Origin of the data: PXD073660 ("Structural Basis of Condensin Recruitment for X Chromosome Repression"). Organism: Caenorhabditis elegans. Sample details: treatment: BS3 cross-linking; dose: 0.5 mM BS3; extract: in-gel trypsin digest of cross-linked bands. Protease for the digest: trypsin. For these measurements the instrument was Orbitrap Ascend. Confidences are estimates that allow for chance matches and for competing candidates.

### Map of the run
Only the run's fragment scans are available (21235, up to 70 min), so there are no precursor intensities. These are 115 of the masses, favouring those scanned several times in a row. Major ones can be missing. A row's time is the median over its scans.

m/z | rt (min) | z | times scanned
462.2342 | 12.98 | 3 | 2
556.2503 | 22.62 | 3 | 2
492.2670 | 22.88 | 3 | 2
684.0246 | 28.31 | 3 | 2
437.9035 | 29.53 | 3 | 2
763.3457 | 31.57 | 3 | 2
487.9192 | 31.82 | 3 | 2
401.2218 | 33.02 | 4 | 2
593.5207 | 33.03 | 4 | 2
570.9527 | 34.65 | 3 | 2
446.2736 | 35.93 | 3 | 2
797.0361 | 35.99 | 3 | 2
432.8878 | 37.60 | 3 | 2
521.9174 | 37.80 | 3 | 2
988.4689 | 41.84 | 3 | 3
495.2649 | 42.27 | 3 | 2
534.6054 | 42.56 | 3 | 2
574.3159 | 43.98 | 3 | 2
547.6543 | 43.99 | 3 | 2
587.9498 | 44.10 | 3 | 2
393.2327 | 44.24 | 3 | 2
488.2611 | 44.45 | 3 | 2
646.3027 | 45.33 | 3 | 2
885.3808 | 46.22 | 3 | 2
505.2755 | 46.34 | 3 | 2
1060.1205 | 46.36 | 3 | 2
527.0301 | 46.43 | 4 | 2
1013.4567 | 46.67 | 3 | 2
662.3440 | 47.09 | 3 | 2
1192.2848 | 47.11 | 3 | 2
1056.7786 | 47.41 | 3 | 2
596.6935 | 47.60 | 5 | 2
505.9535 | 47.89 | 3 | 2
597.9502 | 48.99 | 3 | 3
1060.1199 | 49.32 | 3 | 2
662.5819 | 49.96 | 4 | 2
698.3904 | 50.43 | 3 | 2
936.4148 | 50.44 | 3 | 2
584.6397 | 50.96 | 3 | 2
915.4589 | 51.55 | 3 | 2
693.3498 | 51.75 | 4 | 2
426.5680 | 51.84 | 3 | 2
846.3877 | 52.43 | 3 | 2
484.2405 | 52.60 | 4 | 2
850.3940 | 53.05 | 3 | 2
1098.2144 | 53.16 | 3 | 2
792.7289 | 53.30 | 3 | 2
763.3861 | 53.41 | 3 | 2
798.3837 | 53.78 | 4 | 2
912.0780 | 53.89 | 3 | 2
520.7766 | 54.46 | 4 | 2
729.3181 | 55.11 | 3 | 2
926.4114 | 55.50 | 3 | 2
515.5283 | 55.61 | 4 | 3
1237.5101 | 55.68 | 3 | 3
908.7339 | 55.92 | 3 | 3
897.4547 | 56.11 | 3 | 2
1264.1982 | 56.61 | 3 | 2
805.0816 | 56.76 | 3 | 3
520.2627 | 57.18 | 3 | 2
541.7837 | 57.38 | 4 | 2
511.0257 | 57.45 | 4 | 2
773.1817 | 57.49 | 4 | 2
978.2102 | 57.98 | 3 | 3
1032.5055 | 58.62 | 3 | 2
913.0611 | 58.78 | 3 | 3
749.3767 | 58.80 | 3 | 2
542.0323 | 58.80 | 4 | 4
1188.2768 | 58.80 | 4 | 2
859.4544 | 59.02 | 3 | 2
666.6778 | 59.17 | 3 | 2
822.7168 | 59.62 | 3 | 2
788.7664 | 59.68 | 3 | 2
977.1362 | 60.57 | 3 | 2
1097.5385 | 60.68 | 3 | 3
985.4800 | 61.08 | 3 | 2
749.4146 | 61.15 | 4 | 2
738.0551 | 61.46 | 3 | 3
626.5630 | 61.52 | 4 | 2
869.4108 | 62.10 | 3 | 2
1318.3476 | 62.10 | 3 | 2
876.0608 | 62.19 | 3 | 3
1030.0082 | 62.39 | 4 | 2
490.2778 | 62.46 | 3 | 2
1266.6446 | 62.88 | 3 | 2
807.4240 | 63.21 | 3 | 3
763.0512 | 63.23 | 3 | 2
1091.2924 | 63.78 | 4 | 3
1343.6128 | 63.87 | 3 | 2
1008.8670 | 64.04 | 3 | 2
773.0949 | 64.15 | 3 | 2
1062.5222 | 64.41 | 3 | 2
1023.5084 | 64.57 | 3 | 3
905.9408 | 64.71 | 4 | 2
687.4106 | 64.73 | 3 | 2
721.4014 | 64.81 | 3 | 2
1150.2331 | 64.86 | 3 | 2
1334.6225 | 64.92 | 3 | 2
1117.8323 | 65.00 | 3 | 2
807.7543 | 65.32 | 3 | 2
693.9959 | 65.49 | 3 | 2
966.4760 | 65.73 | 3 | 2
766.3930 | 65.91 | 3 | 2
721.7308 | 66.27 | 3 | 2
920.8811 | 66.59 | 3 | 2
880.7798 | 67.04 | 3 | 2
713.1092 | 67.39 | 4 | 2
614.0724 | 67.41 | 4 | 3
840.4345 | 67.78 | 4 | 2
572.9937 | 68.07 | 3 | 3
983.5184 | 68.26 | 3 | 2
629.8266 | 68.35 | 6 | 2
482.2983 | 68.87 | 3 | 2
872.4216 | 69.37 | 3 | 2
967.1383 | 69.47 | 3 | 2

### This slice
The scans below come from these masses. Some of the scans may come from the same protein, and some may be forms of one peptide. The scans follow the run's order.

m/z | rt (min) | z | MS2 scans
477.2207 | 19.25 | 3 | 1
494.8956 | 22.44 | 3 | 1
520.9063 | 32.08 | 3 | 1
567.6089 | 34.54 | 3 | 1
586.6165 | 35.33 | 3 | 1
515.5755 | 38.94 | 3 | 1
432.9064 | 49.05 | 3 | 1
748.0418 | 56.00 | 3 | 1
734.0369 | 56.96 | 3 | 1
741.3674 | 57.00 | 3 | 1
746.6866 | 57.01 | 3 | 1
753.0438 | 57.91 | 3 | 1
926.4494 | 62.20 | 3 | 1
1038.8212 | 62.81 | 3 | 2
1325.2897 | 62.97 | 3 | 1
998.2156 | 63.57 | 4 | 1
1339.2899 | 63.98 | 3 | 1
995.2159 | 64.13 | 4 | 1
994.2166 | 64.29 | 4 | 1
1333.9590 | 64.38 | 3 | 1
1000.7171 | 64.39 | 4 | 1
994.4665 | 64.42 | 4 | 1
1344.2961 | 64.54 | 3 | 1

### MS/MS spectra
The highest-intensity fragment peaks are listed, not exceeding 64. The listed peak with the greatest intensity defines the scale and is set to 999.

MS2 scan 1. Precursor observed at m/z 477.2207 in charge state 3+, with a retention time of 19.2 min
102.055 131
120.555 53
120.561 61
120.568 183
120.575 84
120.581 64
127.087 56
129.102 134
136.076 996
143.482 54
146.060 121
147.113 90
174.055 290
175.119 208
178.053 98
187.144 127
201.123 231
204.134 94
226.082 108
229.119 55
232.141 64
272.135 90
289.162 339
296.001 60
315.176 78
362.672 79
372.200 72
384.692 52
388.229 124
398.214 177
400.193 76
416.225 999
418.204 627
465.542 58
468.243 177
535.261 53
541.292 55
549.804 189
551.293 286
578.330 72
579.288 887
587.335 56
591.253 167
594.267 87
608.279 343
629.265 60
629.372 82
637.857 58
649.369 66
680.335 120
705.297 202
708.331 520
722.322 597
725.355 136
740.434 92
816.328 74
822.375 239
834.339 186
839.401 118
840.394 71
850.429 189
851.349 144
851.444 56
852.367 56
First choice: RASTYENW[Trp->Kynurenin]ENR
Certainty: very likely
Next best: -
From: Condensin complex subunit 1 (dpy-28, Q9U2M1)
Annotation: b4 at 416.225, imm Y at 136.076, b5 at 579.288, y3 at 418.204, y5 at 722.322, b6 at 708.331, y4 at 608.279, y2 at 289.162, a5 at 551.293, b7 at 822.375, y1 at 175.119, y5-NH3 at 705.297, y6-NH3 at 834.339, b4-H2O at 398.214, y4-NH3 at 591.253, imm E at 102.055, a4 at 388.229, a6 at 680.335, y2-NH3 at 272.135, b3 at 315.176, y3-H2O at 400.193

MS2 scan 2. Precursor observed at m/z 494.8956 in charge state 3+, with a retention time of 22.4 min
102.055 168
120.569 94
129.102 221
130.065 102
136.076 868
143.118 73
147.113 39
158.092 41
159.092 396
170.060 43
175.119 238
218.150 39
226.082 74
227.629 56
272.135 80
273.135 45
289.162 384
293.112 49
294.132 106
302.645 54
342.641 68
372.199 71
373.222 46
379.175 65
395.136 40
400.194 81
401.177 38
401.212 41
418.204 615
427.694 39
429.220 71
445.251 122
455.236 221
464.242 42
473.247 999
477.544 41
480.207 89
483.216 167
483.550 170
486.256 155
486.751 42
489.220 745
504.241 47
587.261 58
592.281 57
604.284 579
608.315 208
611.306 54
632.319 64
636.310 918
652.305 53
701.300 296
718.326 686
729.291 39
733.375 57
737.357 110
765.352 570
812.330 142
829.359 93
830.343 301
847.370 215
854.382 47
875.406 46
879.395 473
Relative to scan 1, this peptide measures about 53.02 Da heavier. The peaks in common include scan 1's y1, y2 and y3.
First choice: [Carbamidomethyl]-RASTYENWENR
Certainty: likely
Next best: -
From: Condensin complex subunit 1 (dpy-28, Q9U2M1), if the peptide is right
Annotation: b4 at 473.247, b5 at 636.310, imm Y at 136.076, precursor-NH3(3+) at 489.220, y5 at 718.326, y3 at 418.204, y4 at 604.284, b6 at 765.352, b7 at 879.395, imm W at 159.092, y2 at 289.162, y6-NH3 at 830.343, y5-NH3 at 701.300, y1 at 175.119, b4-H2O at 455.236, y6 at 847.370, a5 at 608.315, imm E at 102.055, a4 at 445.251, a6 at 737.357, y4-NH3(2+) at 294.132, y6-H2O at 829.359, y3-H2O at 400.194, y2-NH3 at 272.135, b3 at 372.199, y4-NH3 at 587.261, y4(2+) at 302.645, int. YE at 293.112, y1-NH3 at 158.092, y3-NH3 at 401.177

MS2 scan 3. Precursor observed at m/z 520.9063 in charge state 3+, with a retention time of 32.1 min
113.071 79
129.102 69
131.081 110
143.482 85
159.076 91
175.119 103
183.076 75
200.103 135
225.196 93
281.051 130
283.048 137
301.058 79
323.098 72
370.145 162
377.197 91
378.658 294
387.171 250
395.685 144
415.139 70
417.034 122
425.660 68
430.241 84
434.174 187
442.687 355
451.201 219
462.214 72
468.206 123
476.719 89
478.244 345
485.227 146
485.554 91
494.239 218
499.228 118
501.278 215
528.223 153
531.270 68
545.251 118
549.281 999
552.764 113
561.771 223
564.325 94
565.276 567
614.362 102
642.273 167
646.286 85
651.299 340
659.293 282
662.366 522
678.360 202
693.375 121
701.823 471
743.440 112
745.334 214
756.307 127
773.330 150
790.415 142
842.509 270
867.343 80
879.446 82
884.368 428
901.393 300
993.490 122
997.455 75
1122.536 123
First choice: none found

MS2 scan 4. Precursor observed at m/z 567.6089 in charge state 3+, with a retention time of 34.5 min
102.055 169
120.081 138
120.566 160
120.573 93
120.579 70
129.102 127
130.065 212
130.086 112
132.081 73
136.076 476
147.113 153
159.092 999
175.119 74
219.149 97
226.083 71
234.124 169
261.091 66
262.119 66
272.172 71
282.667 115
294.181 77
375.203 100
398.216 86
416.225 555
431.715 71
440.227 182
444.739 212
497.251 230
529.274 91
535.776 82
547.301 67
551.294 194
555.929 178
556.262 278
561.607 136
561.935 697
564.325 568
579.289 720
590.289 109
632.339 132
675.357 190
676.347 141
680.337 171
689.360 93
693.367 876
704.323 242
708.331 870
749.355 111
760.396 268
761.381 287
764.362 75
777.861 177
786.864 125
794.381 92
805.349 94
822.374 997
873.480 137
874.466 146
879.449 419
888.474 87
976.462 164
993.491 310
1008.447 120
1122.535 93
Compared with scan 1, this peptide measures about 271.16 Da heavier. Recurring here: that scan's b4, b5, b6 and b7. Moved by the same mass: that scan's y4 to 879.449 (y6 here), y5 to 993.491 (y7 here).
First choice: RASTYENWENRFK
Certainty: near certain
Next best: -
From: Condensin complex subunit 1 (dpy-28, Q9U2M1)
Annotation: imm W at 159.092, b7 at 822.374, y5 at 693.367, b6 at 708.331, b5 at 579.289, precursor-NH3(3+) at 561.935, y4 at 564.325, b4 at 416.225, imm Y at 136.076, y6 at 879.449, y7 at 993.491, b11(2+) at 704.323, y7(2+) at 497.251, a5 at 551.294, y5-H2O at 675.357, y6(2+) at 440.227, b12(2+) at 777.861, a6 at 680.337, imm E at 102.055, y7-NH3 at 976.462, y1 at 147.113, y5-NH3 at 676.347, imm F at 120.081, precursor-H2O(3+) at 561.607, y1-H2O at 129.102, b8 at 1008.447, y4(2+) at 282.667, y1-NH3 at 130.086, b7-NH3 at 805.349, y8 at 1122.535, a7 at 794.381, b4-H2O at 398.216, y2 at 294.181, y6-NH3(2+) at 431.715, y4-NH3 at 547.301

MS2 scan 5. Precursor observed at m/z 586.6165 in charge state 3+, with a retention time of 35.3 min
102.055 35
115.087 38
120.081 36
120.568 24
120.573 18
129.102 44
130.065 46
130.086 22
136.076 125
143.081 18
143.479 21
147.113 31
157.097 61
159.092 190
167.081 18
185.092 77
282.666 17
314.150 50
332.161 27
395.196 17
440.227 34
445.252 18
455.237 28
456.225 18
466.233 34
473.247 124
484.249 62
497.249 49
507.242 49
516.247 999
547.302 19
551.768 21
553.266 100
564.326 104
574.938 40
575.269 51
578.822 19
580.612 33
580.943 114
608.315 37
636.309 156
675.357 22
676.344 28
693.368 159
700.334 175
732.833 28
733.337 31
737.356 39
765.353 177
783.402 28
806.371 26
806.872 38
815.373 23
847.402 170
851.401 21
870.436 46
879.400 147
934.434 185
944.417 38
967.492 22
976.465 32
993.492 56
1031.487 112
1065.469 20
Relative to scan 4, the neutral mass is about 57.02 Da heavier. Recurring here: scan 4's y1, y4, y4(2+), y5, y6(2+), y7 and y7(2+). Moved by the same mass: scan 4's b4 to 473.247, b5 to 636.309, b6 to 765.353, b7 to 879.400, b8 to 1065.469.
First choice: [Carbamidomethyl]-RASTYENWENRFK
Certainty: likely
Next best: -
From: Condensin complex subunit 1 (dpy-28, Q9U2M1), if the peptide is right
Annotation: imm W at 159.092, b6 at 765.353, y5 at 693.368, b5 at 636.309, b7 at 879.400, imm Y at 136.076, b4 at 473.247, precursor-NH3(3+) at 580.943, y4 at 564.326, y7 at 993.492, y7(2+) at 497.249, y1-H2O at 129.102, a6 at 737.356, b12(2+) iso1 at 806.872, a5 at 608.315, imm F at 120.081, imm E at 102.055, y6(2+) at 440.227, precursor-H2O(3+) at 580.612, y7-NH3 at 976.465, y1 at 147.113, b11(2+) iso1 at 733.337, y5-NH3 at 676.344, b11(2+) at 732.833, b4-H2O at 455.237, b12(2+) at 806.371, y1-NH3 at 130.086, y5-H2O at 675.357, a7 at 851.401, b8 at 1065.469, y4-NH3 at 547.302, b4-NH3 at 456.225, a4 at 445.252, y4(2+) at 282.666

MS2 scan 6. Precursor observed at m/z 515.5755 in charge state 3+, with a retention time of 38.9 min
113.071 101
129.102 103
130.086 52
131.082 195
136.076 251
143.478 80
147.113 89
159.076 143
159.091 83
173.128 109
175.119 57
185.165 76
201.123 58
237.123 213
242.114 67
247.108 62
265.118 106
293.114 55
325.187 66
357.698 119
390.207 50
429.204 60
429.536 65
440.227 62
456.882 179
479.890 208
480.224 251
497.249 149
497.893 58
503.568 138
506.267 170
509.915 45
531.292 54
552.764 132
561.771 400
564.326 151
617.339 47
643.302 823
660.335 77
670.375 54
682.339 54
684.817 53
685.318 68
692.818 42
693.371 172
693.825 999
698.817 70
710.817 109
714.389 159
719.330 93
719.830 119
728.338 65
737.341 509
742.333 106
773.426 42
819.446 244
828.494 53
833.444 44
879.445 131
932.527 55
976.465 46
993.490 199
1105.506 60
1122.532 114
Against scan 4, the neutral mass is about 156.10 Da lighter. The peaks in common include scan 4's y1, y4, y5, y6, y6(2+), y7, y7(2+) and y8.
First choice: ASTYENWENRFK
Certainty: near certain
Next best: -
From: Condensin complex subunit 1 (dpy-28, Q9U2M1)
Annotation: y10(2+) at 693.825, y9(2+) at 643.302, y11(2+) at 737.341, y8(2+) at 561.771, imm Y at 136.076, int. TY-CO at 237.123, y7 at 993.490, a2 at 131.082, y5 at 693.371, y4 at 564.326, y7(2+) at 497.249, b2 at 159.076, y8-H2O(2+) at 552.764, y6 at 879.445, y8 at 1122.532, int. TY at 265.118, y1-H2O at 129.102, y1 at 147.113, imm W at 159.091, y10-NH3(2+) at 685.318, b3-H2O at 242.114, y11-H2O(2+) at 728.338, y9(3+) iso1 at 429.536, int. TY-H2O at 247.108, y6(2+) at 440.227, y9(3+) at 429.204, y8-NH3 at 1105.506, int. YE at 293.114, y10-H2O(2+) at 684.817, y1-NH3 at 130.086, y7-NH3 at 976.465

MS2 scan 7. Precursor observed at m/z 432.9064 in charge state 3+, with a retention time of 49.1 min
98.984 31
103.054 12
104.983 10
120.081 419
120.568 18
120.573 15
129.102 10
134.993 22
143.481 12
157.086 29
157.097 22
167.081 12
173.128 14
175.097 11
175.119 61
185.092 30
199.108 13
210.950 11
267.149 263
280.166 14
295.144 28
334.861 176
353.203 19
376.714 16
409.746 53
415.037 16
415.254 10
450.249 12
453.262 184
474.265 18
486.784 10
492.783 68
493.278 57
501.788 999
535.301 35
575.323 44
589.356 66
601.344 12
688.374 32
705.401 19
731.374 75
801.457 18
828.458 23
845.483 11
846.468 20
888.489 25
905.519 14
First choice: FFPSLSSLSRR
Certainty: near certain
Next best: -
From: Condensin complex subunit 1 (dpy-28, Q9U2M1)
Annotation: y9(2+) at 501.788, imm F at 120.081, a2 at 267.149, y8(2+) at 453.262, y9(3+) at 334.861, y9-H2O(2+) at 492.783, y1 at 175.119, y9-NH3(2+) at 493.278, y7(2+) at 409.746, y10(2+) at 575.323, y6-NH3 at 688.374, int. PS at 185.092, b2 at 295.144, y8-NH3 at 888.489, int. PS-CO at 157.097, y6 at 705.401, y6(2+) at 353.203, y7-NH3 at 801.457, y8 at 905.519, y5-NH3 at 601.344, int. PS-H2O at 167.081

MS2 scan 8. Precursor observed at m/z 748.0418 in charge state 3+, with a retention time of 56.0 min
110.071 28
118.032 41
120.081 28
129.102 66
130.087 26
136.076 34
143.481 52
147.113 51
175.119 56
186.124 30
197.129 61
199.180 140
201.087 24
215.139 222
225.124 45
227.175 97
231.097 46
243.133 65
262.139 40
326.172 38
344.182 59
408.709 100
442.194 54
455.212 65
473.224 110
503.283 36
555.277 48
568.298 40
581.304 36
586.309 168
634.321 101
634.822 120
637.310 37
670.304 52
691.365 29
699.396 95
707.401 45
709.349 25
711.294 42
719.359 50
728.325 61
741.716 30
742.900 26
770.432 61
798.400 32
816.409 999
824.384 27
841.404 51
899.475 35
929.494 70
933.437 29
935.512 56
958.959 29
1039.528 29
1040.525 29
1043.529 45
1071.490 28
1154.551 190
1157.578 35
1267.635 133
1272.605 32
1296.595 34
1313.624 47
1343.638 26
First choice: [Acetyl]-SITEIIAEADNNIPSEQIDK
Certainty: very likely
Next best: -
From: Condensin complex subunit 1 (dpy-28, Q9U2M1)
Annotation: y7 at 816.409, a2 at 215.139, b5 at 586.309, int. II-CO at 199.180, b4 at 473.224, y7(2+) at 408.709, int. II at 227.175, b6 at 699.396, y8 at 929.494, y1-H2O at 129.102, b4-H2O at 455.212, b2 at 243.133, b7 at 770.432, b3 at 344.182, int. PSEQ at 442.194, int. PSEQID at 670.304, y1 at 147.113, y6 at 719.359, int. PSEQI at 555.277, b12 at 1313.624, int. TE at 231.097, b2-H2O at 225.124, y9 at 1043.529, y2 at 262.139, b5-H2O at 568.298, b3-H2O at 326.172, y4 at 503.283, b8 at 899.475, y10 at 1157.578, b12-NH3 at 1296.595, y7-H2O at 798.400, y11 at 1272.605, y12 at 1343.638, y1-NH3 at 130.087, int. AE at 201.087

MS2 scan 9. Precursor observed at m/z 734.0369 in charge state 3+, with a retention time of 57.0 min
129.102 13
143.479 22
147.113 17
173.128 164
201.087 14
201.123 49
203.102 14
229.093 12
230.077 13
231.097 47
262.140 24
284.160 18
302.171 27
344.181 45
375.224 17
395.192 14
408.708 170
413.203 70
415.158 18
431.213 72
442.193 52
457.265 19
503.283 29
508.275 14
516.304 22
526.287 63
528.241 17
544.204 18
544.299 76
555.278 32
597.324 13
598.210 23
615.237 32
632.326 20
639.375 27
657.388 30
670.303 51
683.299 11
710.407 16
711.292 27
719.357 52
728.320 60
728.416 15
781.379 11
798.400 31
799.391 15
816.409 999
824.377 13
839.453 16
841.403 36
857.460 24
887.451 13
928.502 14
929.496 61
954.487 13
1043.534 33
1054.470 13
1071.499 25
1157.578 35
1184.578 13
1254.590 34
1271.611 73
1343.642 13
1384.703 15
Compared with scan 8, this peptide measures about 42.01 Da lighter. The peaks in common include that scan's y1, y2, y4, y6, y7, y7(2+), y8 and y12. Moved by the same mass: scan 8's b2 to 201.123, b3 to 302.171, b4 to 431.213, b5 to 544.299, b6 to 657.388.
First choice: SITEIIAEADNNIPSEQIDK
Certainty: near certain
Next best: -
From: Condensin complex subunit 1 (dpy-28, Q9U2M1)
Annotation: y7 at 816.409, y7(2+) at 408.708, a2 at 173.128, b5 at 544.299, b12 at 1271.611, b4 at 431.213, b4-H2O at 413.203, b5-H2O at 526.287, y8 at 929.496, int. PSEQ at 442.193, y6 at 719.357, int. PSEQID at 670.303, b2 at 201.123, int. TE at 231.097, int. ITE at 344.181, b11 at 1157.578, b12-NH3 at 1254.590, b10 at 1043.534, int. PSEQI at 555.278, y7-H2O at 798.400, b6 at 657.388, y4 at 503.283, b6-H2O at 639.375, b3 at 302.171, b8 at 857.460, y2 at 262.140, a5 at 516.304, y5 at 632.326, int. ITEI at 457.265, b3-H2O at 284.160, int. ADNN at 415.158, y1 at 147.113, y3 at 375.224, b7-H2O at 710.407, b8-H2O at 839.453, b13 at 1384.703, b7 at 728.416, b9 at 928.502, int. TE-CO at 203.102, int. AE at 201.087, int. DN at 230.077, y12 at 1343.642, y1-H2O at 129.102, int. NN at 229.093

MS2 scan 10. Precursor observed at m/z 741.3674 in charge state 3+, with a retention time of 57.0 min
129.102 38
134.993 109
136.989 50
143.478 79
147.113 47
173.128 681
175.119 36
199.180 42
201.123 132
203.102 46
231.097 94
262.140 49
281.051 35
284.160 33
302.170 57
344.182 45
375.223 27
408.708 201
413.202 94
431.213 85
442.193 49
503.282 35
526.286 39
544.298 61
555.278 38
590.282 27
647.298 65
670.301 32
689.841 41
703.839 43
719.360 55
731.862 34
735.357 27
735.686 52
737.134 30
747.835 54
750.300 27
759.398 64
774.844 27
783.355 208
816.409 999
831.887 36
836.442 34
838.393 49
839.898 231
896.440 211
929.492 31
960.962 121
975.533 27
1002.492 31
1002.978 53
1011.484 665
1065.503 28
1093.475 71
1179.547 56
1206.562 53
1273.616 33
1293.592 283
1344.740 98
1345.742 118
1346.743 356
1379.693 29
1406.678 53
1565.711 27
Against scan 9, this peptide measures about 21.99 Da heavier. Recurring here: that scan's y1, y2, y3, y4, y6, y7, y7(2+) and y8. Shifted by that mass: that scan's b10 to 1065.503, b11 to 1179.547, b12 to 1293.592, b13 to 1406.678.
First choice: SITEIIAEADNNIPSEQIDK, carrying a sodium ion in place of a proton (+21.982 Da) at an undetermined site
Certainty: very likely
Next best: -
From: Condensin complex subunit 1 (dpy-28, Q9U2M1)
Annotation: y7 at 816.409, a2 at 173.128, y18(2+) at 1011.484, b12 at 1293.592, y15(2+) at 839.898, y16(2+) at 896.440, y14(2+) at 783.355, y7(2+) at 408.708, b2 at 201.123, y17(2+) at 960.962, int. TE at 231.097, b4-H2O at 413.202, b4 at 431.213, b5 at 544.298, b3 at 302.170, b11 at 1179.547, y6 at 719.360, y13(2+) at 747.835, b13 at 1406.678, y18-NH3(2+) at 1002.978, precursor-NH3(3+) at 735.686, int. PSEQ at 442.193, y2 at 262.140, y1 at 147.113, int. TE-CO at 203.102, int. ITE at 344.182, b5-H2O at 526.286, y1-H2O at 129.102, int. PSEQI at 555.278, y4 at 503.282, b3-H2O at 284.160, int. PSEQID at 670.301, y8 at 929.492, b10 at 1065.503, y14-NH3(2+) at 774.844, y3 at 375.223, y14 at 1565.711, precursor-H2O(3+) at 735.357

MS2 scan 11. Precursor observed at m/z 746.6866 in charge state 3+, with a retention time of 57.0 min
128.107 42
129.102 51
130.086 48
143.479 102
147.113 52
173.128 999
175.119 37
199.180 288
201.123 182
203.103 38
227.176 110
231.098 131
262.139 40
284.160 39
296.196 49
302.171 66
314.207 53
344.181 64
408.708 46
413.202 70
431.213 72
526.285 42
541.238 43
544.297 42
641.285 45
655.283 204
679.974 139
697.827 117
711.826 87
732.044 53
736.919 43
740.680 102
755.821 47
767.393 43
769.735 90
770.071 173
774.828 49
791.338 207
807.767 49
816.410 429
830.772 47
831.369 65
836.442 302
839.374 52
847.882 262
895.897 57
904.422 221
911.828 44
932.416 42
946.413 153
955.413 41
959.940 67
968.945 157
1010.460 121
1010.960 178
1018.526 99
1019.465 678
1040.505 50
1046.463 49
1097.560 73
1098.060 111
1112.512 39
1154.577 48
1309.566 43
Relative to scan 9, this peptide measures about 37.95 Da heavier. Recurring here: that scan's b2, b3, b4, b5, y1, y2, y7 and y7(2+). Shifted by that mass: that scan's b12 to 1309.566.
First choice: SITEIIAEADNNIPSEQIDK + a calcium ion in place of two protons (+37.947 Da) (site open)
Certainty: very likely
Next best: -
From: Condensin complex subunit 1 (dpy-28, Q9U2M1)
Annotation: a2 at 173.128, y18(2+) at 1019.465, y7 at 816.410, int. II-CO at 199.180, y15(2+) at 847.882, y16(2+) at 904.422, y14(2+) at 791.338, b2 at 201.123, y18-NH3(2+) at 1010.960, y17(2+) at 968.945, int. TE at 231.098, y18-H2O(2+) at 1010.460, int. II at 227.176, precursor-H2O(3+) at 740.680, b4 at 431.213, b4-H2O at 413.202, y17-H2O(2+) at 959.940, b3 at 302.171, int. ITE at 344.181, y15-NH3(2+) at 839.374, y1 at 147.113, y1-H2O at 129.102, y1-NH3 at 130.086, y13(2+) at 755.821, y7(2+) at 408.708, b12 at 1309.566, b5-H2O at 526.285, b5 at 544.297, y2 at 262.139, b3-H2O at 284.160, int. TE-CO at 203.103

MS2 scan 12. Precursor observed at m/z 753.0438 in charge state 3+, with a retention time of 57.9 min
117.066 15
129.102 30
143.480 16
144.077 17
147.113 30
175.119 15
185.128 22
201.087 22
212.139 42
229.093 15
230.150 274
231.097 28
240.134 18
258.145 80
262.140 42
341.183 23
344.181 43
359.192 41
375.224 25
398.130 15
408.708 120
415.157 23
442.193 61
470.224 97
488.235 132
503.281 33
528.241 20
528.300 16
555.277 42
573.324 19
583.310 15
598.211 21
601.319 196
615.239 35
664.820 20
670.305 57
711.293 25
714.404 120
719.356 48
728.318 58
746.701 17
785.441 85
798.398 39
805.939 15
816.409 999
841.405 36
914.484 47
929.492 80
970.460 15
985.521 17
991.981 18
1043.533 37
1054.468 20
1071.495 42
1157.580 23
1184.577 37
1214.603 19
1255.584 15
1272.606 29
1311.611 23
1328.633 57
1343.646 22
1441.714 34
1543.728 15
Relative to scan 9, the neutral mass is about 57.02 Da heavier. Recurring here: scan 9's y2, y3, y4, y6, y7, y7(2+), y8 and y12. Shifted by that mass: that scan's b2 to 258.145, b3 to 359.192, b4 to 488.235, b5 to 601.319, b6 to 714.404.
First choice: [Carbamidomethyl]-SITEIIAEADNNIPSEQIDK
Certainty: likely
Next best: -
From: Condensin complex subunit 1 (dpy-28, Q9U2M1), if the peptide is right
Annotation: y7 at 816.409, a2 at 230.150, b5 at 601.319, b4 at 488.235, y7(2+) at 408.708, b6 at 714.404, b4-H2O at 470.224, b7 at 785.441, b2 at 258.145, y8 at 929.492, int. PSEQ at 442.193, int. PSEQID at 670.305, b12 at 1328.633, y6 at 719.356, b8 at 914.484, int. ITE at 344.181, y2 at 262.140, int. PSEQI at 555.277, b3 at 359.192, y7-H2O at 798.398, y9 at 1043.533, b13 at 1441.714, y4 at 503.281, y1 at 147.113, y1-H2O at 129.102, y11 at 1272.606, int. TE at 231.097, y3 at 375.224, int. ADNN at 415.157, b3-H2O at 341.183, y10 at 1157.580, b12-NH3 at 1311.611, int. IA at 185.128, y12 at 1343.646, int. AE at 201.087, a5 at 573.324, b2-H2O at 240.134, y18-NH3(2+) at 991.981, b9 at 985.521, y11-NH3 at 1255.584, a1 at 117.066, b5-H2O at 583.310, y14 at 1543.728, int. NN at 229.093

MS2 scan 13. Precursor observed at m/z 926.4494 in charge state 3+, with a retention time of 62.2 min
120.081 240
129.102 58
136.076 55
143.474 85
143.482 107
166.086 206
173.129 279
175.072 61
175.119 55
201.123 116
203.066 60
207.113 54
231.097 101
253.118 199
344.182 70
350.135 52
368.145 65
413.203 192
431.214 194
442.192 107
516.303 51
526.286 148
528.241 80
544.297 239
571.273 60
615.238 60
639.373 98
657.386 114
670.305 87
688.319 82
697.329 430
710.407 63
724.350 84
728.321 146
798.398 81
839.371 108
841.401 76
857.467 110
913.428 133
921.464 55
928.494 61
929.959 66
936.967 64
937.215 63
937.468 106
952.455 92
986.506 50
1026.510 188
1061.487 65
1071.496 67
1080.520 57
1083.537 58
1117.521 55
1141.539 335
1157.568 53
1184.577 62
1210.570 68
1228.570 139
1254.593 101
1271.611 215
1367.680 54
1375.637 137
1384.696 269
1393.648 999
Compared with scan 9, this peptide measures about 577.24 Da heavier. Shared peaks include scan 9's b4, b5, b6, b8, b9, b11, b12 and b13. Shifted by that mass: scan 9's y1 to 724.350 (y6 here), y2 to 839.371 (y7 here), y3 to 952.455 (y8 here), y4 to 1080.520 (y9 here), y7 to 1393.648 (y12 here).
First choice: SITEIIAEADNNIPSEQIDKDIDSF
Certainty: near certain
Next best: -
From: Condensin complex subunit 1 (dpy-28, Q9U2M1)
Annotation: y12 at 1393.648, y12(2+) at 697.329, a2 at 173.129, b13 at 1384.696, imm F at 120.081, b5 at 544.297, b12 at 1271.611, y1 at 166.086, y2 at 253.118, b4 at 431.214, b4-H2O at 413.203, b5-H2O at 526.286, y12-H2O at 1375.637, b2 at 201.123, b6 at 657.386, b8 at 857.467, y7 at 839.371, int. PSEQ at 442.192, int. TE at 231.097, b12-NH3 at 1254.593, b6-H2O at 639.373, y8 at 952.455, int. PSEQID at 670.305, y6 at 724.350, y12-H2O(2+) at 688.319, int. ITE at 344.182, y3 at 368.145, b7-H2O at 710.407, b9 at 928.494, int. DS-CO at 175.072, int. DS at 203.066, y9 at 1080.520, y20(2+) at 1117.521, b13-NH3 at 1367.680, b11 at 1157.568, y3-H2O at 350.135, a5 at 516.303

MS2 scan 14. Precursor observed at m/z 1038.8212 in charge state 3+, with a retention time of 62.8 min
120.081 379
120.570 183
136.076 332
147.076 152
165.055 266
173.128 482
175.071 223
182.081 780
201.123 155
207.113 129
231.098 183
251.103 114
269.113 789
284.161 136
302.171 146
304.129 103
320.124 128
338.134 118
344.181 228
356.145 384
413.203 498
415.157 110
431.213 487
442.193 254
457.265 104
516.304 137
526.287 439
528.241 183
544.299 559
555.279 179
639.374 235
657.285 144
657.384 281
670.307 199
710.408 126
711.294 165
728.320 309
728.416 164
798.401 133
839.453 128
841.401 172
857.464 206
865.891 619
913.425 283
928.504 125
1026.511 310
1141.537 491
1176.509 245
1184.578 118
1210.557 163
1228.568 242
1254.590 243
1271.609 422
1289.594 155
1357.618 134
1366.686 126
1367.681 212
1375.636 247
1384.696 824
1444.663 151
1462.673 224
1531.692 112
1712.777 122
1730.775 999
Compared with scan 13, the neutral mass is about 337.12 Da heavier. Recurring here: that scan's b2, b4, b5, b6, b8, b9, b12 and b13. Shifted by that mass, divided by the ion's charge: that scan's y7 to 1176.509 (y10 here), y8 to 1289.594 (y11 here), y12 to 1730.775 (y15 here), y12(2+) to 865.891 (y15(2+) here).
First choice: SITEIIAEADNNIPSEQIDKDIDSFSSY
Certainty: near certain
Next best: -
From: Condensin complex subunit 1 (dpy-28, Q9U2M1)
Annotation: y15 at 1730.775, b13 at 1384.696, y2 at 269.113, y1 at 182.081, y15(2+) at 865.891, b5 at 544.299, b4-H2O at 413.203, b4 at 431.213, a2 at 173.128, b5-H2O at 526.287, b12 at 1271.609, y3 at 356.145, imm F at 120.081, imm Y at 136.076, y16-H2O(2+) at 913.425, b6 at 657.384, int. PSEQ at 442.193, y10 at 1176.509, b12-NH3 at 1254.590, b6-H2O at 639.374, int. ITE at 344.181, int. SS at 175.071, b8 at 857.464, int. PSEQID at 670.307, int. TE at 231.098, int. PSEQI at 555.279, b7 at 728.416, b2 at 201.123, y11 at 1289.594, int. SS-CO at 147.076, b3 at 302.171, a5 at 516.304, b3-H2O at 284.161, b8-H2O at 839.453, b13-H2O at 1366.686, b7-H2O at 710.408, b9 at 928.504, y15-H2O at 1712.777, y3-H2O at 338.134, y2-H2O at 251.103, int. ADNN at 415.157, int. ITEI at 457.265

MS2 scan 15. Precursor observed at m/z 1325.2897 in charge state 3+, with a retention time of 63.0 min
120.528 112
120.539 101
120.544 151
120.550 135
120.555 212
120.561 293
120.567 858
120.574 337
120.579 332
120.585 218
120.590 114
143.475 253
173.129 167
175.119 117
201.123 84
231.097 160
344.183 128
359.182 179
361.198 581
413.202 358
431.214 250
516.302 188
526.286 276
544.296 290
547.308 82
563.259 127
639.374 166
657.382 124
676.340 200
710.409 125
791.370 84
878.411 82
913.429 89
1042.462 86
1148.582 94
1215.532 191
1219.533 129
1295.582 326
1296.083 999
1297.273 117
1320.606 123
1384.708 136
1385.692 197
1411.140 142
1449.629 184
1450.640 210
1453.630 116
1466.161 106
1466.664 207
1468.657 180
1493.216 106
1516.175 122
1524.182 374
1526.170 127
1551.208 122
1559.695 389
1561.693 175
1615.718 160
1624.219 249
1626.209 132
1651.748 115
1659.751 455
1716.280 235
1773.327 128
Compared with scan 14, this peptide measures about 859.41 Da heavier. Recurring here: that scan's b2, b4, b5, b6 and b13. Moved by the same mass, divided by the ion's charge: scan 14's y3 to 1215.532 (y10 here), y15(2+) to 1295.582 (y22(2+) here).
First choice: SITEIIAEADNNIPSEQIDKDIDSFSSYSDISDWR
Certainty: very likely
Next best: -
From: Condensin complex subunit 1 (dpy-28, Q9U2M1)
Annotation: y2 at 361.198, b4-H2O at 413.202, y22(2+) at 1295.582, b5 at 544.296, b5-H2O at 526.286, b4 at 431.214, y12 iso1 at 1450.640, y25(2+) iso1 at 1466.664, y5 at 676.340, y10 at 1215.532, a5 at 516.302, y12 at 1449.629, a2 at 173.129, b6-H2O at 639.374, b13 at 1384.708, int. ITE at 344.183, y4 at 563.259, b7-H2O at 710.409, b6 at 657.382, y1 at 175.119, y25(2+) at 1466.161, b2 at 201.123, y6 at 791.370, y7 at 878.411

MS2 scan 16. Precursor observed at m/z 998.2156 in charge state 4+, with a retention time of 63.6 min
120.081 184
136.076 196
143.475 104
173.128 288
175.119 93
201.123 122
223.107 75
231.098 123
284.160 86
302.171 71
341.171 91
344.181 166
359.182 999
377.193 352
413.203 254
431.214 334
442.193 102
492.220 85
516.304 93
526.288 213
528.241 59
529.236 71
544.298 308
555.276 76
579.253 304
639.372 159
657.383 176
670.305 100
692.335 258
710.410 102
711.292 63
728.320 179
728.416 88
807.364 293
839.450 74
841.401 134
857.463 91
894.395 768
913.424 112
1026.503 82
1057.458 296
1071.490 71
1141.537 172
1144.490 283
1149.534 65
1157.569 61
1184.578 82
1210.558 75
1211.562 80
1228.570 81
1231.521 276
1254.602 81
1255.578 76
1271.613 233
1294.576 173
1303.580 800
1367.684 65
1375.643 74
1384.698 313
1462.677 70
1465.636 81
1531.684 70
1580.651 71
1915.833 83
Compared with scan 15, the neutral mass is about 15.99 Da heavier. The peaks in common include that scan's b2, b4, b5, b6, b13 and y1. Shifted by that mass: scan 15's y2 to 377.193, y4 to 579.253, y5 to 692.335, y6 to 807.364, y7 to 894.395.
First choice: SITEIIAEADNNIPSEQIDKDIDSFSSYSDISDW[Oxidation]R
Certainty: very likely
Next best: -
From: Condensin complex subunit 1 (dpy-28, Q9U2M1)
Annotation: y2-H2O at 359.182, y22(2+) at 1303.580, y7 at 894.395, y2 at 377.193, b4 at 431.214, b13 at 1384.698, b5 at 544.298, y4 at 579.253, y8 at 1057.458, y6 at 807.364, a2 at 173.128, y9 at 1144.490, y10 at 1231.521, y5 at 692.335, b4-H2O at 413.203, b12 at 1271.613, b5-H2O at 526.288, imm Y at 136.076, imm F at 120.081, b6 at 657.383, y22-H2O(2+) at 1294.576, int. ITE at 344.181, b6-H2O at 639.372, int. TE at 231.098, b2 at 201.123, int. PSEQ at 442.193, b7-H2O at 710.410, int. PSEQID at 670.305, y1 at 175.119, a5 at 516.304, b8 at 857.463, b7 at 728.416, b3-H2O at 284.160, y3 at 492.220, y12 at 1465.636, int. PSEQI at 555.276, b8-H2O at 839.450, y13 at 1580.651, b3 at 302.171, y8(2+) at 529.236, y26(2+) at 1531.684, b11 at 1157.569

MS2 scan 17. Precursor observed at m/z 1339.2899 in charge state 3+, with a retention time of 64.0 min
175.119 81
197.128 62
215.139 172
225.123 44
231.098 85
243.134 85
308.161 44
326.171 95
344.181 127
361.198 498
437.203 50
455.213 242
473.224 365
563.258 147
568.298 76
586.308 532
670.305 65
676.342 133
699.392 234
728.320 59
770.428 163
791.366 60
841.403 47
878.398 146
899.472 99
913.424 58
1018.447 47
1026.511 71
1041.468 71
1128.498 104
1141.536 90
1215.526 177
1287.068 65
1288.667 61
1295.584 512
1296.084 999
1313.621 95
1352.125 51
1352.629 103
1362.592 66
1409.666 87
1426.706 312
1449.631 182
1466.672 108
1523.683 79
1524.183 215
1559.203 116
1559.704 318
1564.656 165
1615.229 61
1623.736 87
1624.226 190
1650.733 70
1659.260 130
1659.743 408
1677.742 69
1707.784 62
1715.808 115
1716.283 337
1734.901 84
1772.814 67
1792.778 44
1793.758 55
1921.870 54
Compared with scan 15, this peptide measures about 42.00 Da heavier. The peaks in common include scan 15's y2, y4, y5, y6, y7, y10, y12 and y22(2+). Shifted by that mass: scan 15's b4 to 473.224, b5 to 586.308, b6 to 699.392, b13 to 1426.706.
First choice: [Acetyl]-SITEIIAEADNNIPSEQIDKDIDSFSSYSDISDWR
Certainty: very likely
Next best: -
From: Condensin complex subunit 1 (dpy-28, Q9U2M1)
Annotation: y22(2+) iso1 at 1296.084, b5 at 586.308, y22(2+) at 1295.584, y2 at 361.198, y14-H2O at 1659.743, b4 at 473.224, y27(2+) iso1 at 1559.704, b13 at 1426.706, b4-H2O at 455.213, b6 at 699.392, y26(2+) iso1 at 1524.183, y12 at 1449.631, y10 at 1215.526, a2 at 215.139, y13 at 1564.656, b7 at 770.428, y4 at 563.258, y7 at 878.398, y5 at 676.342, b3 at 344.181, y27(2+) at 1559.203, y9 at 1128.498, y23(2+) iso1 at 1352.629, b8 at 899.472, b3-H2O at 326.171, b12 at 1313.621, b2 at 243.134, int. TE at 231.098, y1 at 175.119, y26(2+) at 1523.683, b5-H2O at 568.298, y8 at 1041.468, y29-NH3(2+) at 1650.733, y14 at 1677.742, y11 at 1362.592, y22-NH3(2+) at 1287.068, int. PSEQID at 670.305, y6 at 791.366, y23(2+) at 1352.125, y17(2+) at 1018.447, y15 at 1792.778, b2-H2O at 225.123

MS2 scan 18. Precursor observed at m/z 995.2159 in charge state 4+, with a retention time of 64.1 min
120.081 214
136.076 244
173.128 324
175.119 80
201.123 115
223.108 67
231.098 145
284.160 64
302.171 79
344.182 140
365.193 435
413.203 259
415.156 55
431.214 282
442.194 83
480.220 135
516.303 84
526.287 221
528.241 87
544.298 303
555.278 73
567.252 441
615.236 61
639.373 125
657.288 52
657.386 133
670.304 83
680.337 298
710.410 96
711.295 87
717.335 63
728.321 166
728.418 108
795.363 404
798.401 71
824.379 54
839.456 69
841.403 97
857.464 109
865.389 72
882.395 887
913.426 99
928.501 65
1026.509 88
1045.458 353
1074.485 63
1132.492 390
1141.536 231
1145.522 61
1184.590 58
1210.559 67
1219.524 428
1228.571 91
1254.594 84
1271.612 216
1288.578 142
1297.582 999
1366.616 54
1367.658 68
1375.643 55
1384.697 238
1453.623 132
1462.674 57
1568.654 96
Against scan 15, the neutral mass is about 3.99 Da heavier. Shared peaks include scan 15's b2, b4, b5, b6, b13 and y1. Shifted by that mass: that scan's y2 to 365.193, y4 to 567.252, y5 to 680.337, y6 to 795.363, y7 to 882.395.
First choice: SITEIIAEADNNIPSEQIDKDIDSFSSYSDISDW[Trp->Kynurenin]R
Certainty: very likely
Next best: -
From: Condensin complex subunit 1 (dpy-28, Q9U2M1)
Annotation: y22(2+) at 1297.582, y7 at 882.395, y4 at 567.252, y2 at 365.193, y10 at 1219.524, y6 at 795.363, y9 at 1132.492, y8 at 1045.458, a2 at 173.128, b5 at 544.298, y5 at 680.337, b4 at 431.214, b4-H2O at 413.203, imm Y at 136.076, b13 at 1384.697, b5-H2O at 526.287, b12 at 1271.612, imm F at 120.081, int. TE at 231.098, y22-H2O(2+) at 1288.578, int. ITE at 344.182, y3 at 480.220, b6 at 657.386, y12 at 1453.623, b6-H2O at 639.373, b2 at 201.123, b8 at 857.464, b7 at 728.418, b7-H2O at 710.410, y13 at 1568.654, a5 at 516.303, b12-NH3 at 1254.594, int. PSEQ at 442.194, int. PSEQID at 670.304, y1 at 175.119, b3 at 302.171, int. PSEQI at 555.278, y22(3+) at 865.389, b8-H2O at 839.456, b13-NH3 at 1367.658, b9 at 928.501, b3-H2O at 284.160, y30(3+) at 1145.522, int. ADNN at 415.156

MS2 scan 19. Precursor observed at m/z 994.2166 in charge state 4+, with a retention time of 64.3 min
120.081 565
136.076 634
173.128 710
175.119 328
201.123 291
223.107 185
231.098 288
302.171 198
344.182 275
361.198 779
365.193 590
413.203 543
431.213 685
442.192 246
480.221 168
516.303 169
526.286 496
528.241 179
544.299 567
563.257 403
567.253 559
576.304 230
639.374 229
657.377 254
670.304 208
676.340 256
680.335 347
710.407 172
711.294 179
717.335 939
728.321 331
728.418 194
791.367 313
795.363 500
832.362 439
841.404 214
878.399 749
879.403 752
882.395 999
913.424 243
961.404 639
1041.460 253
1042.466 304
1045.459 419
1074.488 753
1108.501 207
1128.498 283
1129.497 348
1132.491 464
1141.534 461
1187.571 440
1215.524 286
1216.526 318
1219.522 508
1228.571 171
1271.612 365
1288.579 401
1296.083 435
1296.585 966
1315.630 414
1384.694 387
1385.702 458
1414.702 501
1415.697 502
The same neutral mass as scan 15, in a different charge state. The peaks in common include that scan's b13, y1, y2, y4, y5, y6, y7 and y10.
First choice: SITEIIAEADNNIPSEQIDKDIDSFSSYSDISDWR
Certainty: near certain
Next best: -
From: Condensin complex subunit 1 (dpy-28, Q9U2M1)
Annotation: y2 at 361.198, y7 iso1 at 879.403, y7 at 878.399, a2 at 173.128, b4 at 431.213, imm Y at 136.076, b5 at 544.299, imm F at 120.081, b4-H2O at 413.203, b5-H2O at 526.286, b13 iso1 at 1385.702, y4 at 563.257, b13 at 1384.694, b12 at 1271.612, y9 iso1 at 1129.497, y1 at 175.119, y10 iso1 at 1216.526, y6 at 791.367, y8 iso1 at 1042.466, b2 at 201.123, y10 at 1215.524, y9 at 1128.498, int. ITE at 344.182, y5 at 676.340, b6 at 657.377, y8 at 1041.460, int. PSEQ at 442.192, b6-H2O at 639.374, int. PSEQID at 670.304, b3 at 302.171, b7 at 728.418, b7-H2O at 710.407, a5 at 516.303

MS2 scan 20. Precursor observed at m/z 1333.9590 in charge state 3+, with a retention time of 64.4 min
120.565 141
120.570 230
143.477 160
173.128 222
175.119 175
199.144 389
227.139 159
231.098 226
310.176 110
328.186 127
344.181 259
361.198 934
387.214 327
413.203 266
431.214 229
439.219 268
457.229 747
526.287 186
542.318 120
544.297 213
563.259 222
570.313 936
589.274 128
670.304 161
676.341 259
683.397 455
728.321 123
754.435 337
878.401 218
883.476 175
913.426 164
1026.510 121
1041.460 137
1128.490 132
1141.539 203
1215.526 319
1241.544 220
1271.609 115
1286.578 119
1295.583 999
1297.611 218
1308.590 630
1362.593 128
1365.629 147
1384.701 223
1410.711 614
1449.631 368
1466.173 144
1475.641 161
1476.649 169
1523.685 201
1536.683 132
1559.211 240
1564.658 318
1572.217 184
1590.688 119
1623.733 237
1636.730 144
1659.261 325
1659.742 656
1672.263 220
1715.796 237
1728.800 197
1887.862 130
Relative to scan 15, the neutral mass is about 26.01 Da heavier. Shared peaks include that scan's y2, y4, y5, y7, y10, y12, y22(2+) and y25(2+). Shifted by that mass: that scan's b4 to 457.229, b5 to 570.313, b6 to 683.397, b13 to 1410.711.
First choice: [Delta:H(2)C(2)]-SITEIIAEADNNIPSEQIDKDIDSFSSYSDISDWR
Certainty: very likely
Next best: -
From: Condensin complex subunit 1 (dpy-28, Q9U2M1)
Annotation: y22(2+) at 1295.583, b5 at 570.313, y2 at 361.198, b4 at 457.229, y14-H2O at 1659.742, b13 at 1410.711, b6 at 683.397, a2 at 199.144, y12 at 1449.631, b7 at 754.435, y10 at 1215.526, y13 at 1564.658, b4-H2O at 439.219, y5 at 676.341, int. ITE at 344.181, y27(2+) at 1559.211, y28(2+) at 1623.733, y30(2+) at 1715.796, int. TE at 231.098, y4 at 563.259, y7 at 878.401, b12 at 1297.611, y26(2+) at 1523.685, b8 at 883.476, y1 at 175.119, int. PSEQID at 670.304, b2 at 227.139, y25(2+) at 1466.173, y8 at 1041.460, y9 at 1128.490, y11 at 1362.593, b3 at 328.186, a5 at 542.318, y22-H2O(2+) at 1286.578, b3-H2O at 310.176

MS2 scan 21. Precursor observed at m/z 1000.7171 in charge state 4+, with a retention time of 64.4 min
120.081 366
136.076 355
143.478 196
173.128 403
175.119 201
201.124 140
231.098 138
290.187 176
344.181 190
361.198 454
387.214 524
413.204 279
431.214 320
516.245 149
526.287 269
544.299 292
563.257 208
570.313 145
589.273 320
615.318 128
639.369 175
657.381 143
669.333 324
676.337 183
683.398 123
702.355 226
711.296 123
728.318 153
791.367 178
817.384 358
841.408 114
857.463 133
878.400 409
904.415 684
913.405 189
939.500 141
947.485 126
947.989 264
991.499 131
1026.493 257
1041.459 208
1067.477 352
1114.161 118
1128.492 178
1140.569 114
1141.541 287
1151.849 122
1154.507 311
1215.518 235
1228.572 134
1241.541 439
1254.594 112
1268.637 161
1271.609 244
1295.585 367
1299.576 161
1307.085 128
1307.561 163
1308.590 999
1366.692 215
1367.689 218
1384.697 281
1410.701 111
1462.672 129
Same neutral mass and time as scan 20, whose y2, y4, y5, y7, y8, y9, y10 and y22(2+) are here too. So this is probably the same peptide, though this scan can't settle it alone.
First choice: no reliable match

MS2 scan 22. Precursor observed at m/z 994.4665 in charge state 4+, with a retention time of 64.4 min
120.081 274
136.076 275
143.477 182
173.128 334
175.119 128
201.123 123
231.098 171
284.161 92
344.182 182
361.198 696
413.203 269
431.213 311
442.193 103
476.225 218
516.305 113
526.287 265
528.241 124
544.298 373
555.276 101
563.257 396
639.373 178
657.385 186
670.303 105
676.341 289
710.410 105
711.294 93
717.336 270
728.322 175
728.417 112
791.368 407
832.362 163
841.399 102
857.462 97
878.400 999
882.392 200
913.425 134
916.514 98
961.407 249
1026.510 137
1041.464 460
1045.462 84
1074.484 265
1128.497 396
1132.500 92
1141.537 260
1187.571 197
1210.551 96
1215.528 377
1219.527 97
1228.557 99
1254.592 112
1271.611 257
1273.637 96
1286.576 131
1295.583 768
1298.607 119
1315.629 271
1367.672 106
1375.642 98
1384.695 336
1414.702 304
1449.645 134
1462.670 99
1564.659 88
First choice: SITEIIAEADNNIPSEQIDKDIDSFSSYSDISDWR at M+1
Certainty: very likely
Next best: -
From: Condensin complex subunit 1 (dpy-28, Q9U2M1)
Annotation: y7 at 878.400, y22(2+) at 1295.583, y2 at 361.198, y8 at 1041.464, y6 at 791.368, y9 at 1128.497, y4 at 563.257, y10 at 1215.528, b5 at 544.298, b13 at 1384.695, a2 at 173.128, b4 at 431.213, y5 at 676.341, imm Y at 136.076, imm F at 120.081, b4-H2O at 413.203, b5-H2O at 526.287, b12 at 1271.611, y3 at 476.225, b6 at 657.385, int. ITE at 344.182, b6-H2O at 639.373, int. TE at 231.098, y22-H2O(2+) at 1286.576, y1 at 175.119, b2 at 201.123, a5 at 516.305, b12-NH3 at 1254.592, b7 at 728.417, b13-NH3 at 1367.672, b7-H2O at 710.410, int. PSEQID at 670.303, int. PSEQ at 442.193, int. PSEQI at 555.276, b8 at 857.462, b3-H2O at 284.161, y13 at 1564.659

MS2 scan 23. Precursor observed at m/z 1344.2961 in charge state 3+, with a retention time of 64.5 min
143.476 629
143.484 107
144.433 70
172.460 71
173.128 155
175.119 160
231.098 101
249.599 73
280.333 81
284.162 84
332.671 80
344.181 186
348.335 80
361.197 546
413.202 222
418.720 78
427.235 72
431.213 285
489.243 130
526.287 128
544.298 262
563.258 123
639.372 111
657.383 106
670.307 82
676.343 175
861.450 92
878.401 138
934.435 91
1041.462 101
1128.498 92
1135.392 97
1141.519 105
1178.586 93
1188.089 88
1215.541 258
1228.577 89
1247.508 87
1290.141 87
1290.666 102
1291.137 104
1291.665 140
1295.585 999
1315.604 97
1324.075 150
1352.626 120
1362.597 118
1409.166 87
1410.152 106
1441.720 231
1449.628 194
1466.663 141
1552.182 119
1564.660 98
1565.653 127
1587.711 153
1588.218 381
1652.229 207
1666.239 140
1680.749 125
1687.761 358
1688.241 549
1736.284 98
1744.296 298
Against scan 15, the neutral mass is about 57.02 Da heavier. Shared peaks include scan 15's b6, y1, y2, y4, y5, y7, y12 and y22(2+). Shifted by that mass: scan 15's b13 to 1441.720.
First choice: SITEIIAEAD[Carbamidomethyl]NNIPSEQIDKDIDSFSSYSDISDWR
Certainty: likely
Next best: -
From: Condensin complex subunit 1 (dpy-28, Q9U2M1), if the peptide is right
Annotation: y22(2+) at 1295.585, y2 at 361.197, y27(2+) iso1 at 1588.218, y29(2+) at 1687.761, y30(2+) at 1744.296, b4 at 431.213, b5 at 544.298, b13 at 1441.720, b4-H2O at 413.202, y28(2+) at 1652.229, y12 at 1449.628, int. ITE at 344.181, y5 at 676.343, y1 at 175.119, a2 at 173.128, y27(2+) at 1587.711, y7 at 878.401, b5-H2O at 526.287, y13 iso1 at 1565.653, y4 at 563.258, y26(2+) at 1552.182, y11 at 1362.597, b6-H2O at 639.372, b6 at 657.383, y8 at 1041.462, int. TE at 231.098, y13 at 1564.660, y9 at 1128.498, b3-H2O at 284.162, int. PSEQID at 670.307

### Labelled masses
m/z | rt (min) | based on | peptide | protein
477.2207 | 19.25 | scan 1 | RASTYENW[Trp->Kynurenin]ENR | dpy-28
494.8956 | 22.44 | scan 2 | [Carbamidomethyl]-RASTYENWENR (uncertain) | dpy-28, if the peptide is right
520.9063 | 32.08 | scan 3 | unknown | -
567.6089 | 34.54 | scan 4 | RASTYENWENRFK | dpy-28
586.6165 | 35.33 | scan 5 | [Carbamidomethyl]-RASTYENWENRFK (uncertain) | dpy-28, if the peptide is right
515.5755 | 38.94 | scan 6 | ASTYENWENRFK | dpy-28
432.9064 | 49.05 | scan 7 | FFPSLSSLSRR | dpy-28
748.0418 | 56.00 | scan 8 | [Acetyl]-SITEIIAEADNNIPSEQIDK | dpy-28
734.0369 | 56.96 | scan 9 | SITEIIAEADNNIPSEQIDK | dpy-28
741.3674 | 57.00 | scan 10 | SITEIIAEADNNIPSEQIDK with a sodium ion in place of a proton (+21.982 Da); the site is not settled | dpy-28
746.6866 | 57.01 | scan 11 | SITEIIAEADNNIPSEQIDK, carrying a calcium ion in place of two protons (+37.947 Da) at an undetermined site | dpy-28
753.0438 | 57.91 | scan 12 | [Carbamidomethyl]-SITEIIAEADNNIPSEQIDK (uncertain) | dpy-28, if the peptide is right
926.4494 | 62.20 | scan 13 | SITEIIAEADNNIPSEQIDKDIDSF | dpy-28
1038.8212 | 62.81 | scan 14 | SITEIIAEADNNIPSEQIDKDIDSFSSY | dpy-28
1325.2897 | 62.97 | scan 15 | SITEIIAEADNNIPSEQIDKDIDSFSSYSDISDWR | dpy-28
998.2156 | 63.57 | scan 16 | SITEIIAEADNNIPSEQIDKDIDSFSSYSDISDW[Oxidation]R | dpy-28
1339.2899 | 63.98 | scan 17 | [Acetyl]-SITEIIAEADNNIPSEQIDKDIDSFSSYSDISDWR | dpy-28
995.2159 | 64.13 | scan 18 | SITEIIAEADNNIPSEQIDKDIDSFSSYSDISDW[Trp->Kynurenin]R | dpy-28
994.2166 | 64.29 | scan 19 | SITEIIAEADNNIPSEQIDKDIDSFSSYSDISDWR | dpy-28
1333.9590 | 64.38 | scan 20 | [Delta:H(2)C(2)]-SITEIIAEADNNIPSEQIDKDIDSFSSYSDISDWR | dpy-28
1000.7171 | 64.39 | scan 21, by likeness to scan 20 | [Delta:H(2)C(2)]-SITEIIAEADNNIPSEQIDKDIDSFSSYSDISDWR | dpy-28
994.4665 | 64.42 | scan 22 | SITEIIAEADNNIPSEQIDKDIDSFSSYSDISDWR at M+1 | dpy-28
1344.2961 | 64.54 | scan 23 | SITEIIAEAD[Carbamidomethyl]NNIPSEQIDKDIDSFSSYSDISDWR (uncertain) | dpy-28, if the peptide is right

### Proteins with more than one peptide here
- Scans 1, 4, 6, 7, 8, 9, 10, 11, 13, 14, 15, 16, 17, 18, 19, 20 and 22: 8 peptides of Condensin complex subunit 1 (dpy-28, Q9U2M1). These scans cover residues 47-81 and 86-108 of its 1499 residues. Scans 2, 5, 12 and 23 may belong here too.